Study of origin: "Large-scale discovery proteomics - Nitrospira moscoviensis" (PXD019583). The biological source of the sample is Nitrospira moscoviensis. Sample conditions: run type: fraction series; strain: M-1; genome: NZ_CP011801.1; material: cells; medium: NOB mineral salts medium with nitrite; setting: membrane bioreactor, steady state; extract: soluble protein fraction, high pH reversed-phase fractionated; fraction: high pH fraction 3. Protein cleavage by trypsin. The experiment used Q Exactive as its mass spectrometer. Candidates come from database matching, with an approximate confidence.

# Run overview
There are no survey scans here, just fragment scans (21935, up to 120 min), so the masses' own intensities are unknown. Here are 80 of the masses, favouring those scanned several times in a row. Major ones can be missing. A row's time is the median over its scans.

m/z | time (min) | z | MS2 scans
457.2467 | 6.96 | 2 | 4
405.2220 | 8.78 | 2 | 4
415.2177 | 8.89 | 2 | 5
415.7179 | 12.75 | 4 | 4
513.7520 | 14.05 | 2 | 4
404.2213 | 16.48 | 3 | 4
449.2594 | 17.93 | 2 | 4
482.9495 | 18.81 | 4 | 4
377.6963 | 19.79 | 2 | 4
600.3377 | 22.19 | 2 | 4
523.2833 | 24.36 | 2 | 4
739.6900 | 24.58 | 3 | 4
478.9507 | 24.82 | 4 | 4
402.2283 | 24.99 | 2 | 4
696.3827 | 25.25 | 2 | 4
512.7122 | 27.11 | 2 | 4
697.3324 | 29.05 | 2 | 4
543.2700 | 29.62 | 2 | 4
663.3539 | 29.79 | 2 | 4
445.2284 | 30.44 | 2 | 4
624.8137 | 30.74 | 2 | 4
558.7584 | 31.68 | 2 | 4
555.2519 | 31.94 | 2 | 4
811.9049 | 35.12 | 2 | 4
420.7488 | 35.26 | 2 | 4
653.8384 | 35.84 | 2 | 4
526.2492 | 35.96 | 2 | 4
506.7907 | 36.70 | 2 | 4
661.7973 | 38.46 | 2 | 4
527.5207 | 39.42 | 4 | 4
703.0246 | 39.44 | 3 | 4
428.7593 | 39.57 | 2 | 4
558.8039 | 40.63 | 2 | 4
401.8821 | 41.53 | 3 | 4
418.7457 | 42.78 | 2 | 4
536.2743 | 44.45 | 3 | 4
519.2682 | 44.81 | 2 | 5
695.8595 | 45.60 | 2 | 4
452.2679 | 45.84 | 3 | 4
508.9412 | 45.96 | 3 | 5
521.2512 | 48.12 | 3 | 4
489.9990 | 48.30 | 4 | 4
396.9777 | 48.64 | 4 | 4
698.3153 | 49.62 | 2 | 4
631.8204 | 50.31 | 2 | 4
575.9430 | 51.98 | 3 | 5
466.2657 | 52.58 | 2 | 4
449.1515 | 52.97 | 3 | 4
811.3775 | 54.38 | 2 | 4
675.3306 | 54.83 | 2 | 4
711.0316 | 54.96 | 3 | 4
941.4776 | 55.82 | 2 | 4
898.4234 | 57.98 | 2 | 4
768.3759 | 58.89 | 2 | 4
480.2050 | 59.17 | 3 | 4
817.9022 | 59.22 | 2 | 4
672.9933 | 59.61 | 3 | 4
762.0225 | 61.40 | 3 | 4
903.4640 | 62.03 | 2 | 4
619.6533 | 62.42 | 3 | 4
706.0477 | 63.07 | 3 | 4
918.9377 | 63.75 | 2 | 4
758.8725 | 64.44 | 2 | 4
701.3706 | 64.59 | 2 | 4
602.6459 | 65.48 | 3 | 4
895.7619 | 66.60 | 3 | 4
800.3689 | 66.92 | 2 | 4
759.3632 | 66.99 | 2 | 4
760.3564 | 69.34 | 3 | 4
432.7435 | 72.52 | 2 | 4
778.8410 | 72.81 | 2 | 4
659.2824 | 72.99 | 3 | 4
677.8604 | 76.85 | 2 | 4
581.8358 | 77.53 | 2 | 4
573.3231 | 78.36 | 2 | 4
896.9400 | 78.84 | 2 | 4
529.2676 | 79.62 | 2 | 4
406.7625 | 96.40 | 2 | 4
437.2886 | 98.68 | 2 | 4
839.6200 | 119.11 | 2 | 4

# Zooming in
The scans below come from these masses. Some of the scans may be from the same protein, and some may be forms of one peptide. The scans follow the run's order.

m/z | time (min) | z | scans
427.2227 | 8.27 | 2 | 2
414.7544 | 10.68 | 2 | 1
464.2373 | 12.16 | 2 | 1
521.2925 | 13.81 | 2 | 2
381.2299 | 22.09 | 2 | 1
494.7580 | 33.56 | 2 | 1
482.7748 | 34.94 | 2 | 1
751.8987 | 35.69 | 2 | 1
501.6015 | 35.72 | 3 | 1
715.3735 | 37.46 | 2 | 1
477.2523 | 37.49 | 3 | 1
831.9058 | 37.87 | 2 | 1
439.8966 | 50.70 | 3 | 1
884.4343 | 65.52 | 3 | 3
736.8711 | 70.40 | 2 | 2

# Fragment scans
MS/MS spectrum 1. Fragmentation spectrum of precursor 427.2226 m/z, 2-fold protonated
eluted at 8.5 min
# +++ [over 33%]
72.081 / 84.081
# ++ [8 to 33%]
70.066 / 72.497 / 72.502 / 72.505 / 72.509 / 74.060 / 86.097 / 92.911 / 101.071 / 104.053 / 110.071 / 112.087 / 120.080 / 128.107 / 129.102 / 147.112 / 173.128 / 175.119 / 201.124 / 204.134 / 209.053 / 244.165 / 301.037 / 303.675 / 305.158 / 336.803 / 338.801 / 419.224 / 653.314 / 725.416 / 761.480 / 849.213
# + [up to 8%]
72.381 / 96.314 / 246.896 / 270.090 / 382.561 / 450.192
Fragment annotation: y1 (147.112) | y4 (419.224) | y6 (653.314) | b2 (201.124) | y1-H2O (129.102) | a2 (173.128) | V immonium (72.081) | T immonium (74.060) | K-NH3 immonium (84.081) | Q immonium (101.071) | F immonium (120.080)
Candidates:
  VTSFGSQK (prob. 0.80)
Protein: Acriflavin resistance protein acrB (acrB, A0A0K2G7X4), if the peptide is right

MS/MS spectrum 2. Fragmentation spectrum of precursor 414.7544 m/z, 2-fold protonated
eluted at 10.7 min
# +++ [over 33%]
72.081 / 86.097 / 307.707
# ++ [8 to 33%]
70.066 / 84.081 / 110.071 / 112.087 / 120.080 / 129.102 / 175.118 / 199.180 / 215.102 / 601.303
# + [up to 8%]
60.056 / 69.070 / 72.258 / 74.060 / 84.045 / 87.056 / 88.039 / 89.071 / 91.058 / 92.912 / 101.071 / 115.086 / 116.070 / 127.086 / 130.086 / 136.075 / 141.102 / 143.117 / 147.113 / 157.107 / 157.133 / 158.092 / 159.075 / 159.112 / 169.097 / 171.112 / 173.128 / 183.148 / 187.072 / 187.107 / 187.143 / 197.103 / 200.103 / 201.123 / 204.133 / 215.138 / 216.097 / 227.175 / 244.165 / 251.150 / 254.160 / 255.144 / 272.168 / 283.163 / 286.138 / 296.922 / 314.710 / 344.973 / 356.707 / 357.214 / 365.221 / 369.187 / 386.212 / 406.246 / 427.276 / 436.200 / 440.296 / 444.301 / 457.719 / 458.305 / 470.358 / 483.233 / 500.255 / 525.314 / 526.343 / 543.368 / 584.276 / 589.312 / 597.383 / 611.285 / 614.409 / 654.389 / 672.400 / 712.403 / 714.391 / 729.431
Fragment annotation: y1 (175.118) | y3 (444.301) | y4 (543.368) | y5 (614.409) | y5 2+ (307.707) | y6 (729.431) | y6 2+ (365.221) | b2 (215.102) | b3 (286.138) | b6 (654.389) | y1-H2O (157.107) | y1-NH3 (158.092) | y3-NH3 (427.276) | y4-NH3 (526.343) | y5-NH3 (597.383) | y6-NH3 (712.403) | y6-NH3 2+ (356.707) | a2 (187.107) | int. AV-CO (143.117) | int. DA-CO (159.075) | int. AV (171.112) | int. DA (187.072) | int. AVLR (440.296) | V immonium (72.081) | L/I immonium (86.097) | D immonium (88.039) | R-NH3 immonium (112.087)
Candidates:
  VDAVLRR (prob. 0.95)
Protein: Putative Tol-Pal system protein YbgF (NITMOv2_3693, A0A0K2GGJ8)
Another precursor seems to contribute: LITNNPR, charge 2, m/z 414.24; its peaks: b2 (227.175) | y2 (272.168) | y3 (386.212) | y4 (500.255) | y5 (601.303) | y6 (714.391)

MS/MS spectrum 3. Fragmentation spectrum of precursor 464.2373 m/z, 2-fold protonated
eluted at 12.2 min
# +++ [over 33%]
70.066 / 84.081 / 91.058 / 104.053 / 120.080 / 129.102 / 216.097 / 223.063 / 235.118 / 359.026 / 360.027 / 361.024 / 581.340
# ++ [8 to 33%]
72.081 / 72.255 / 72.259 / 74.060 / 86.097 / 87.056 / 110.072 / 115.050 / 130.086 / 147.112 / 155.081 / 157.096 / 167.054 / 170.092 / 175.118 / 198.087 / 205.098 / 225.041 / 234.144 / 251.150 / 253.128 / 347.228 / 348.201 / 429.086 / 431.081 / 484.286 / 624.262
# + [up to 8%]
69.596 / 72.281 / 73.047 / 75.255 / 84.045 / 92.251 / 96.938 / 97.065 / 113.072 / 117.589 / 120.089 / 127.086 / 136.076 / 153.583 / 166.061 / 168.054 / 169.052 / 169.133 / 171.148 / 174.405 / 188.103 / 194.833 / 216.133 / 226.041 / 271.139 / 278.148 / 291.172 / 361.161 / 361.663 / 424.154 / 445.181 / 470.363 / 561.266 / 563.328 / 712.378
Fragment annotation: y1 (147.112) | y2 (234.144) | y3 (347.228) | y4 (484.286) | y5 (581.340) | y5 2+ (291.172) | y6 (712.378) | b2 (115.050) | b3 (216.097) | y1-H2O (129.102) | y1-NH3 (130.086) | y2-H2O (216.133) | y5-H2O (563.328) | b3-H2O (198.087) | a2 (87.056) | a3 (188.103) | int. PHL (348.201) | P immonium (70.066) | T immonium (74.060) | K-NH3 immonium (84.081) | L/I immonium (86.097) | M immonium (104.053) | H immonium (110.072)
Candidates:
  GGTMPHLSK (prob. 0.99)
Protein: Uncharacterized protein (NITMOv2_4502, A0A0K2GIW1)

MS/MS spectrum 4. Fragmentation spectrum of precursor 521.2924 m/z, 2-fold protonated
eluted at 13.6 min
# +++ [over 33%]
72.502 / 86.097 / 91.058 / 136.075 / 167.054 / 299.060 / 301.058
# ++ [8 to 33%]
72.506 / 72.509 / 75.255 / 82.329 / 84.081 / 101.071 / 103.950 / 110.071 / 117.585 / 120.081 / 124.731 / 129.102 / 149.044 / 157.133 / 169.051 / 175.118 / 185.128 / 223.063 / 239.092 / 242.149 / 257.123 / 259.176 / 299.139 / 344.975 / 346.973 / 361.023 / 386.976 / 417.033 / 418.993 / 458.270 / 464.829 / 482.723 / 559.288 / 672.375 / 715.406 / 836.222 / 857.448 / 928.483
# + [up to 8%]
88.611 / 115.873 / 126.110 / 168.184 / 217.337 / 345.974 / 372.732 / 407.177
Fragment annotation: y1 (175.118) | y4 (559.288) | y5 (672.375) | y7 (857.448) | y8 (928.483) | b2 (185.128) | b3 (242.149) | a2 (157.133) | int. AGQ (257.123) | L/I immonium (86.097) | Q immonium (101.071)
Candidates:
  LAGQIQQQR (prob. 0.99)
Protein: Acriflavin resistance protein acrB (acrB, A0A0K2G7X4)

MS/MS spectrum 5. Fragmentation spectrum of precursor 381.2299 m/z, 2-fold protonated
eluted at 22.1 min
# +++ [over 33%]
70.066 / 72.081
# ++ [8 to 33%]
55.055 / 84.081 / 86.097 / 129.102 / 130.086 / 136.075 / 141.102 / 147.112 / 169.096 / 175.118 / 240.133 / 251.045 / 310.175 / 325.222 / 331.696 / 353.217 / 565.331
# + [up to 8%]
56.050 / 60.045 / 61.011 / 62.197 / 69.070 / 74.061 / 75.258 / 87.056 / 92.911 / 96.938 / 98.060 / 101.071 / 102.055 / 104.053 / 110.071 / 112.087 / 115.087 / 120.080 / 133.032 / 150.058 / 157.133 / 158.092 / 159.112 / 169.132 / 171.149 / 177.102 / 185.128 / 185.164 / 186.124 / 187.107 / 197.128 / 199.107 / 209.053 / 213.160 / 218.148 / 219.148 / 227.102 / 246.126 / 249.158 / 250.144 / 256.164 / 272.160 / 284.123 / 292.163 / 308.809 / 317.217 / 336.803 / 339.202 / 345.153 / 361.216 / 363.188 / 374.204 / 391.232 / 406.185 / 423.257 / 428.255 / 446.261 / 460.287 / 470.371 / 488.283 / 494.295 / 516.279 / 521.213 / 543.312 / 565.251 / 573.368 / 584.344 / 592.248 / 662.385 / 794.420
Fragment annotation: y1 (147.112) | y2 (310.175) | y3 (423.257) | y4 (494.295) | y5 (565.331) | y6 (662.385) | y6 2+ (331.696) | b2 (197.128) | b4 (339.202) | y1-H2O (129.102) | y1-NH3 (130.086) | y2-H2O (292.163) | a2 (169.132) | int. PA-CO (141.102) | int. AL-CO (157.133) | int. PA (169.096) | int. AL (185.128) | int. PAA (240.133) | int. AAL (256.164) | int. PAAL (353.217) | int. PAALY (516.279) | P immonium (70.066) | V immonium (72.081) | K-NH3 immonium (84.081) | L/I immonium (86.097) | Y immonium (136.075)
Candidates:
  VPAALYK (prob. 0.99)
Protein: Putative Tol-Pal system protein YbgF (NITMOv2_3693, A0A0K2GGJ8)

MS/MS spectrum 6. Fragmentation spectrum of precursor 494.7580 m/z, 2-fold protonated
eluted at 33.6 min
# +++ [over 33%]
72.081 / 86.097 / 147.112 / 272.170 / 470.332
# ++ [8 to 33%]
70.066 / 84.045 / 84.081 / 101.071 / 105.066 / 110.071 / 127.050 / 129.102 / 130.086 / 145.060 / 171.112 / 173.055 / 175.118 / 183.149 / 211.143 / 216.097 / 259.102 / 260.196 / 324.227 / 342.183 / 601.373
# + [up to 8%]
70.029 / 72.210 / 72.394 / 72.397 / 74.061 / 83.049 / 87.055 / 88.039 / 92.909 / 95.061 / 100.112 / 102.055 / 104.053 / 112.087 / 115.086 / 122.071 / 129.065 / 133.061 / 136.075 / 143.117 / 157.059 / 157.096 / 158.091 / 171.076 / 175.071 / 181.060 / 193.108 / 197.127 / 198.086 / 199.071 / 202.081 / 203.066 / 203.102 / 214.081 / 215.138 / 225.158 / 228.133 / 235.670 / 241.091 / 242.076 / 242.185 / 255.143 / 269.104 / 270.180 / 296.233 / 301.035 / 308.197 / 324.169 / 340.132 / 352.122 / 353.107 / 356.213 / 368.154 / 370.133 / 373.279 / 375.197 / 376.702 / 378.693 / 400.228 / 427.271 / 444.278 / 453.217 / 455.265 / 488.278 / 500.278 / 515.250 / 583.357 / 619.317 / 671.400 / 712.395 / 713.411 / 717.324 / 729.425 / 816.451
Fragment annotation: y1 (147.112) | y2 (260.196) | y3 (373.279) | y4 (470.332) | y4 2+ (235.670) | y5 (601.373) | y6 (729.425) | b2 (173.055) | y1-H2O (129.102) | y1-NH3 (130.086) | y2-H2O (242.185) | y6-NH3 (712.395) | b3-H2O (242.076) | b4-H2O (370.133) | a2 (145.060) | int. PLI (324.227) | int. MPL (342.183) | int. MPLI (455.265) | P immonium (70.066) | Q-NH3 immonium (84.045) | K-NH3 immonium (84.081) | L/I immonium (86.097) | D immonium (88.039) | Q immonium (101.071) | M immonium (104.053)
Candidates:
  GDSQMPLIK (prob. 0.99)
Protein: Uncharacterized protein (NITMOv2_2404, A0A0K2GD74)

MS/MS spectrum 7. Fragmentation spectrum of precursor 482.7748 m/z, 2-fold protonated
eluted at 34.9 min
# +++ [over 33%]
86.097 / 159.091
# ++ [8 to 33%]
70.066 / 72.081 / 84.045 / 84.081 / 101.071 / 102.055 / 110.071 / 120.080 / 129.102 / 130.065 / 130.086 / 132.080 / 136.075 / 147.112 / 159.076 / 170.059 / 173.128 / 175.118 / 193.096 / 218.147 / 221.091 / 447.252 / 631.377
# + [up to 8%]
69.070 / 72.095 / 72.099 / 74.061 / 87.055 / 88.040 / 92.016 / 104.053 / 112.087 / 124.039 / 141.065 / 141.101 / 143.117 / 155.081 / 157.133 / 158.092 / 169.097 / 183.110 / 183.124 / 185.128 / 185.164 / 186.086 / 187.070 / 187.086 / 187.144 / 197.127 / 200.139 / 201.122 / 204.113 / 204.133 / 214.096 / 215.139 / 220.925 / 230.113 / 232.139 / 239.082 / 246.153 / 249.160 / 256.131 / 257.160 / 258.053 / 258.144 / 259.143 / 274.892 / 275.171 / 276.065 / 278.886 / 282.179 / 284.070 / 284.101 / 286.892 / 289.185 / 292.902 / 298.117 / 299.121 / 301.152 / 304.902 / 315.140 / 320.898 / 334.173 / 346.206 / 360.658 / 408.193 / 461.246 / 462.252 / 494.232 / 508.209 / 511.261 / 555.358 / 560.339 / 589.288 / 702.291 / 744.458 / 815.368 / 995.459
Fragment annotation: y1 (147.112) | y2 (218.147) | y3 (289.185) | y4 (346.206) | y5 (447.252) | y6 (560.339) | y7 (631.377) | y8 (744.458) | b2 (221.091) | b3 (334.173) | y1-H2O (129.102) | y1-NH3 (130.086) | y2-H2O (200.139) | y2-NH3 (201.122) | a2 (193.096) | int. TGA (230.113) | T immonium (74.061) | K-NH3 immonium (84.081) | L/I immonium (86.097) | Y immonium (136.075)
Candidates:
  GYIALTGAAK (prob. 0.99)
Protein: Putative NiFe hydrogenase small subunit (hupS, A0A088NA13)

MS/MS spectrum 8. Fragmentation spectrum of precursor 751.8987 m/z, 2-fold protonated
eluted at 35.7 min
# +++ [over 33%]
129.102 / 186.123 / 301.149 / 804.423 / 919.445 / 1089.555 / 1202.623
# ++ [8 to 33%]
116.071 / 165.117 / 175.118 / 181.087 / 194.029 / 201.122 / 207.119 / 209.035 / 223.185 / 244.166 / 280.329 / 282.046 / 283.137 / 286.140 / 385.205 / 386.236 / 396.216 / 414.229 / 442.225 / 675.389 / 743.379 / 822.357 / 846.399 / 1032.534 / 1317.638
Fragment annotation: y2 (244.166) | y5 (675.389) | y6 (804.423) | y7 (919.445) | y8 (1032.534) | y9 (1089.555) | y10 (1202.623) | y11 (1317.638) | b2 (186.123) | b3 (301.149) | b4 (414.229) | y1-H2O (129.102) | b3-H2O (283.137) | b4-H2O (396.216) | a4 (386.236) | precursor-NH3 2+ (743.379)
Candidates:
  GKDIGLDEFQRPK (prob. 0.99)
Protein: Putative NiFe hydrogenase small subunit (hupS, A0A088NA13)

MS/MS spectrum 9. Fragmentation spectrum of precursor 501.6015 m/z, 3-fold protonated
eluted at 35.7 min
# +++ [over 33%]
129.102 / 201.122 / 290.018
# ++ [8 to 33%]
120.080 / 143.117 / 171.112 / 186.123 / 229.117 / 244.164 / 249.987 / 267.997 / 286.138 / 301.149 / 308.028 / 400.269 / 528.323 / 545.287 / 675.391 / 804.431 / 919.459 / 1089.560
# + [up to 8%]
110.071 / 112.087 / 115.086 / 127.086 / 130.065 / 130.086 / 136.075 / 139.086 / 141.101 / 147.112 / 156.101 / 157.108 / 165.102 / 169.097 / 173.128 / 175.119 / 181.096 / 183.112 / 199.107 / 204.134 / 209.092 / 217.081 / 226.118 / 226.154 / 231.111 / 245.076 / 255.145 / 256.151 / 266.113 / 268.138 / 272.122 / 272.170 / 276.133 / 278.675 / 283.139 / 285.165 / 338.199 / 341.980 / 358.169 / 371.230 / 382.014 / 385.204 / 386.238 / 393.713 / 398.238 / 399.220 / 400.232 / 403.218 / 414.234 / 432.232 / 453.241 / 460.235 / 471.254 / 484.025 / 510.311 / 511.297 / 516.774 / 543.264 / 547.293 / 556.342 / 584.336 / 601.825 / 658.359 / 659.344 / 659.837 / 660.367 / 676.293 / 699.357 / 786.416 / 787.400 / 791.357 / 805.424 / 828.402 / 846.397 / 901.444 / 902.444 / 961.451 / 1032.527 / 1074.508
The same neutral mass as scan 8, in a different charge state and at about the same time. Recurring here: scan 8's b2, b3, b4, y2, y5, y6, y7 and y9.
Fragment annotation: y1 (147.112) | y2 (244.164) | y3 (400.269) | y4 (528.323) | y5 (675.391) | y5 2+ (338.199) | y6 (804.431) | y7 (919.459) | y7 2+ (460.235) | y8 2+ (516.774) | y9 (1089.560) | y9 2+ (545.287) | y10 2+ (601.825) | y11 2+ (659.344) | b2 (186.123) | b3 (301.149) | b4 (414.234) | b5 (471.254) | b6 (584.336) | b7 (699.357) | b8 (828.402) | y1-H2O (129.102) | y1-NH3 (130.086) | y2-H2O (226.154) | y4-H2O (510.311) | y4-NH3 (511.297) | y4-NH3 2+ (256.151) | y5-NH3 (658.359) | y6-H2O (786.416) | y6-NH3 (787.400) | y6-H2O 2+ (393.713) | y7-H2O (901.444) | y7-NH3 (902.444) | b2-NH3 (169.097) | b3-H2O (283.139) | b4-NH3 2+ (199.107) | b5-H2O (453.241) | b10-H2O 2+ (543.264) | a4 (386.238) | a6 (556.342) | int. DIG (286.138) | int. DIGL (399.220) | int. FQR (432.232) | R-NH3 immonium (112.087) | F immonium (120.080)
Candidates:
  GKDIGLDEFQRPK (prob. 0.99)
Protein: Putative NiFe hydrogenase small subunit (hupS, A0A088NA13)

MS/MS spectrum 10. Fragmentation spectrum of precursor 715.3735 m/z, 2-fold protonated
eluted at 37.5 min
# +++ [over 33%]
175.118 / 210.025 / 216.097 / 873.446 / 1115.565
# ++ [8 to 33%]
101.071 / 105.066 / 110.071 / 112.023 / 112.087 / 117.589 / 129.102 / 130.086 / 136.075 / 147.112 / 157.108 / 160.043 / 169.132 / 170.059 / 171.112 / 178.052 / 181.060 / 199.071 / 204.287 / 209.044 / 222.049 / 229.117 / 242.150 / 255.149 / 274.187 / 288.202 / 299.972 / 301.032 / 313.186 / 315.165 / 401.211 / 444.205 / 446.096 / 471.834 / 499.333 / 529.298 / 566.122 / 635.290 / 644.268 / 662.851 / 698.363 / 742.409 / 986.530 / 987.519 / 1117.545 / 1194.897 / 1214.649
Fragment annotation: y1 (147.112) | y4 (499.333) | y6 (742.409) | y7 (873.446) | y8 (986.530) | y9 (1115.565) | y10 (1214.649) | b2 (216.097) | b3 (315.165) | b4 (444.205) | y1-H2O (129.102) | y1-NH3 (130.086) | y11-H2O 2+ (662.851) | b2-NH3 (199.071) | Q immonium (101.071) | R-NH3 immonium (112.087)
Candidates:
  SQVEIMNEVRPK (prob. 0.99)
Protein: Acriflavin resistance protein acrB (acrB, A0A0K2G7X4)

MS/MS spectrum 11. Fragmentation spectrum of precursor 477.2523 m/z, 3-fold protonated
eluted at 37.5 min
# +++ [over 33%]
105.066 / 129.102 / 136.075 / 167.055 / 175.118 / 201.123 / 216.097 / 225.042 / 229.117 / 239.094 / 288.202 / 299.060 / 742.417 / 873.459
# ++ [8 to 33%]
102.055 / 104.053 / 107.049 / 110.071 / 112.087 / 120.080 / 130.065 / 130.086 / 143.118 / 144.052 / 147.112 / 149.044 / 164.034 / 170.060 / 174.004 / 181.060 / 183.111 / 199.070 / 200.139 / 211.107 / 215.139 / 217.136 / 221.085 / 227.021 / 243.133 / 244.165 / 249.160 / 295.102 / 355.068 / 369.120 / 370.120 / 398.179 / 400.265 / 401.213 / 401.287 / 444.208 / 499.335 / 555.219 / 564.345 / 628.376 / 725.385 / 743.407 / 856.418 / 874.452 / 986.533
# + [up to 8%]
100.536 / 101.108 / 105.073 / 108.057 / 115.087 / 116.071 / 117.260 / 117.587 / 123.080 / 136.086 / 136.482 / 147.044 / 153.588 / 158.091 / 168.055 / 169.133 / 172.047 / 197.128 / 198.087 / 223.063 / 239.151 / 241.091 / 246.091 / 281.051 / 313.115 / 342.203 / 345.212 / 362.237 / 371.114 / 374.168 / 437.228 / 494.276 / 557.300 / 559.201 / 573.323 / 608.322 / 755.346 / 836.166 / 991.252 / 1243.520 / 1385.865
The same neutral mass as scan 10, at another charge and at about the same time. The peaks in common include that scan's b2, b4, y1, y4, y6, y7 and y8.
Fragment annotation: y1 (147.112) | y2 (244.165) | y3 (400.265) | y4 (499.335) | y5 (628.376) | y6 (742.417) | y7 (873.459) | y7 2+ (437.228) | y8 (986.533) | b2 (216.097) | b4 (444.208) | y1-H2O (129.102) | y1-NH3 (130.086) | y6-NH3 (725.385) | b2-H2O (198.087) | b2-NH3 (199.070) | int. VEI (342.203) | K immonium (101.108) | E immonium (102.055) | M immonium (104.053) | R-NH3 immonium (112.087)
Candidates:
  SQVEIMNEVRPK (prob. 0.99)
Protein: Acriflavin resistance protein acrB (acrB, A0A0K2G7X4)

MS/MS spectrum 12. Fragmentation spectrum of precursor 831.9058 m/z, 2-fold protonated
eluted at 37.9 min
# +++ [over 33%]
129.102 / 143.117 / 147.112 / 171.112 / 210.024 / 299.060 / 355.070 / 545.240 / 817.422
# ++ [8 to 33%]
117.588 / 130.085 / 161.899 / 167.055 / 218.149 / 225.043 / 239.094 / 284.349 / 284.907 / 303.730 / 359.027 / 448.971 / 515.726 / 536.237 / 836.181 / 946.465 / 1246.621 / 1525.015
Fragment annotation: y1 (147.112) | y2 (218.149) | y7 (817.422) | y8 (946.465) | y11 (1246.621) | b2 (171.112) | y1-H2O (129.102) | y1-NH3 (130.085) | a2 (143.117)
Candidates:
  AVSSASNVEHVESFAK picked at isotope +1 (prob. 0.90)
Protein: Acriflavin resistance protein acrB (acrB, A0A0K2G7X4)

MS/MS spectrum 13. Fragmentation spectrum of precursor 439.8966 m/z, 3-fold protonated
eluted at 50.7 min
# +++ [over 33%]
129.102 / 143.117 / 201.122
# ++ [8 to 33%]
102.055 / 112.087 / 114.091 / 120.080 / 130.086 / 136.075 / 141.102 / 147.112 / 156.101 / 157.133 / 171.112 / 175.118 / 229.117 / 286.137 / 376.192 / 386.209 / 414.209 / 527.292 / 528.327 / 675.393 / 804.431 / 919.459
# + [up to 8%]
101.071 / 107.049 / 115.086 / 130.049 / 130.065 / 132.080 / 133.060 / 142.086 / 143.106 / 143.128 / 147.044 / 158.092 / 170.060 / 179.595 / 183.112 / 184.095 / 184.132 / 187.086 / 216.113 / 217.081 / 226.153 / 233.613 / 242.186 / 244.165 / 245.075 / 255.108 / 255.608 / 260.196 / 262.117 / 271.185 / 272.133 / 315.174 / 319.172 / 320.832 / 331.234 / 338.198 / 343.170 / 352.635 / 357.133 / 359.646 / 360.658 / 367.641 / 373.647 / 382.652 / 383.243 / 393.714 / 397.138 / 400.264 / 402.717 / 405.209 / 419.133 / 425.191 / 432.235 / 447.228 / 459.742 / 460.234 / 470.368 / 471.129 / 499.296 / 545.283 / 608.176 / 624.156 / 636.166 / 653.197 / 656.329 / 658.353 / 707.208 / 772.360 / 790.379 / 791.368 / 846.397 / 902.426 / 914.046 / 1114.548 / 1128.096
Relative to scan 9, this peptide measures about 185.11 Da lighter. The peaks in common include that scan's y3, y4, y5, y5 2+, y6, y7, y7 2+ and y9 2+. Moved by the same mass: scan 9's b4 to 229.117 (b2 here), b5 to 286.137 (b3 here).
Fragment annotation: y1 (147.112) | y2 (244.165) | y3 (400.264) | y4 (528.327) | y5 (675.393) | y5 2+ (338.198) | y6 (804.431) | y6 2+ (402.717) | y7 (919.459) | y7 2+ (460.234) | y9 2+ (545.283) | b2 (229.117) | b3 (286.137) | y1-H2O (129.102) | y1-NH3 (130.086) | y2-H2O (226.153) | y3-NH3 (383.243) | y6-H2O 2+ (393.714) | y7-NH3 (902.426) | a2 (201.122) | int. FQR (432.235) | Q immonium (101.071) | E immonium (102.055) | R-NH3 immonium (112.087) | F immonium (120.080)
Candidates:
  DIGLDEFQRPK (prob. 0.99)
Protein: Putative NiFe hydrogenase small subunit (hupS, A0A088NA13)

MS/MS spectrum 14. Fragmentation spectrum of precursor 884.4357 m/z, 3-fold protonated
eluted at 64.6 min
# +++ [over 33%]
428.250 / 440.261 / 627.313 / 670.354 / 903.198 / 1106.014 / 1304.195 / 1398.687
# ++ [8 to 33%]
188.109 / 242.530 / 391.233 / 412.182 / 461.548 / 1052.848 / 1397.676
Fragment annotation: y4 (440.261) | y6 (670.354) | y11 2+ (627.313) | b13 (1397.676) | b20 2+ (1106.014) | b13 iso1 (1398.687)
Candidates:
  IGEEIGELRDAVDQSRPDTEPPAR picked at isotope +1 (prob. 0.60)
Protein: Nucleoside triphosphate pyrophosphohydrolase (mazG, A0A0K2G994), if the peptide is right

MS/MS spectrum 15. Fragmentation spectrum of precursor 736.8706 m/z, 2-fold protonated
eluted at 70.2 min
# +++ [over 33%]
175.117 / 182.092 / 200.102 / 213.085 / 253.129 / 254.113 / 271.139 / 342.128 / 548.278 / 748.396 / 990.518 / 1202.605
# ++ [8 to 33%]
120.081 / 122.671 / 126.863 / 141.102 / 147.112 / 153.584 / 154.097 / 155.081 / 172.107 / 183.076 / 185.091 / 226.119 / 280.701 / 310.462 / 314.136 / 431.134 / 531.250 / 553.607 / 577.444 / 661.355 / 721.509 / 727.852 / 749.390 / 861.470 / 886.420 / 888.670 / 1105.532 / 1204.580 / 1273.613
Fragment annotation: y1 (175.117) | y4 (548.278) | y5 (661.355) | y6 (748.396) | y7 (861.470) | y8 (990.518) | y9 (1105.532) | y10 (1202.605) | y11 (1273.613) | b2 (200.102) | b3 (271.139) | y4-NH3 (531.250) | b2-H2O (182.092) | b2-NH3 (183.076) | b3-H2O (253.129) | b3-NH3 (254.113) | a2 (172.107) | precursor-H2O 2+ (727.852) | int. PD-CO (185.091) | int. PD (213.085) | int. PDE (342.128) | F immonium (120.081)
Candidates:
  QAAPDELSLPFER (prob. 0.99)
Protein: Putative Peptidase, family M48 (NITMOv2_4560, A0A0K2GJA6)

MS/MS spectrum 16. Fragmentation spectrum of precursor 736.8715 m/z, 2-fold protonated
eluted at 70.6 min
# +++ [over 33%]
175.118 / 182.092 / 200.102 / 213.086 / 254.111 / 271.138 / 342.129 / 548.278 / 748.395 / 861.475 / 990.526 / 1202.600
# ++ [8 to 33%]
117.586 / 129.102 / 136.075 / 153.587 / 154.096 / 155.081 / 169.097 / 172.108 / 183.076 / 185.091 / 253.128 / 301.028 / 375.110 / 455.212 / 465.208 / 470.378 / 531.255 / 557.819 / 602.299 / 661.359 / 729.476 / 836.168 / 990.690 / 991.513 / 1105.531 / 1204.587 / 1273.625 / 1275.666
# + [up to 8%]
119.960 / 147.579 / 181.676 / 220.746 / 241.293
Same precursor as scan 15 and at about the same time. Shared peaks include that scan's y4, y5, y6, y7, y8, y9, y10 and y11.
Fragment annotation: y1 (175.118) | y4 (548.278) | y5 (661.359) | y6 (748.395) | y7 (861.475) | y8 (990.526) | y9 (1105.531) | y10 (1202.600) | y11 (1273.625) | b2 (200.102) | b3 (271.138) | y4-NH3 (531.255) | b2-H2O (182.092) | b2-NH3 (183.076) | b3-H2O (253.128) | b3-NH3 (254.111) | b5-H2O (465.208) | a2 (172.108) | int. AP (169.097) | int. PD-CO (185.091) | int. PD (213.086) | int. PDE (342.129) | int. PDEL (455.212)
Candidates:
  QAAPDELSLPFER (prob. 0.99)
Protein: Putative Peptidase, family M48 (NITMOv2_4560, A0A0K2GJA6)

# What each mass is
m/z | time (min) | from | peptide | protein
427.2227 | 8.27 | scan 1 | VTSFGSQK (uncertain) | acrB, if the peptide is right
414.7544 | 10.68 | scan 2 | VDAVLRR | Putative Tol-Pal system protein YbgF (A0A0K2GGJ8)
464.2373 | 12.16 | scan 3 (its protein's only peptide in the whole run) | GGTMPHLSK | Uncharacterized protein (A0A0K2GIW1) (rests on one peptide)
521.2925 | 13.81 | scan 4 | LAGQIQQQR | acrB
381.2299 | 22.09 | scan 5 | VPAALYK | Putative Tol-Pal system protein YbgF (A0A0K2GGJ8)
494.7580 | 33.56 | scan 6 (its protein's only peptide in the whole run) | GDSQMPLIK | Uncharacterized protein (A0A0K2GD74) (rests on one peptide)
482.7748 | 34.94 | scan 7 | GYIALTGAAK | hupS
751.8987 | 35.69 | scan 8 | GKDIGLDEFQRPK | hupS
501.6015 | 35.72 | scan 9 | GKDIGLDEFQRPK | hupS
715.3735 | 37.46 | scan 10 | SQVEIMNEVRPK | acrB
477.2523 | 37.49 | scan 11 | SQVEIMNEVRPK | acrB
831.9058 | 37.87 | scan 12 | AVSSASNVEHVESFAK picked at isotope +1 | acrB
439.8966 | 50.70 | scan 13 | DIGLDEFQRPK | hupS
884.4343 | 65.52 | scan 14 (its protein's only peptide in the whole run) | IGEEIGELRDAVDQSRPDTEPPAR picked at isotope +1 (uncertain) | mazG, if the peptide is right (rests on one peptide)
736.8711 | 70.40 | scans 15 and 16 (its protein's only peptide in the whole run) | QAAPDELSLPFER | Putative Peptidase, family M48 (A0A0K2GJA6) (rests on one peptide)

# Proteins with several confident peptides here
- Scans 2 and 5: 2 peptides of Putative Tol-Pal system protein YbgF (NITMOv2_3693, A0A0K2GGJ8). These scans cover residues 54-60 and 211-217 of its 259 residues.
- Scans 4, 10, 11 and 12: 3 peptides of Acriflavin resistance protein acrB (acrB, A0A0K2G7X4). These scans cover residues 70-85, 643-654 and 865-873 of its 1062 residues. Scan 1 may belong here too.
- Scans 7, 8, 9 and 13: 3 peptides of Putative NiFe hydrogenase small subunit (hupS, A0A088NA13). These scans cover residues 180-192 and 297-306 of its 320 residues.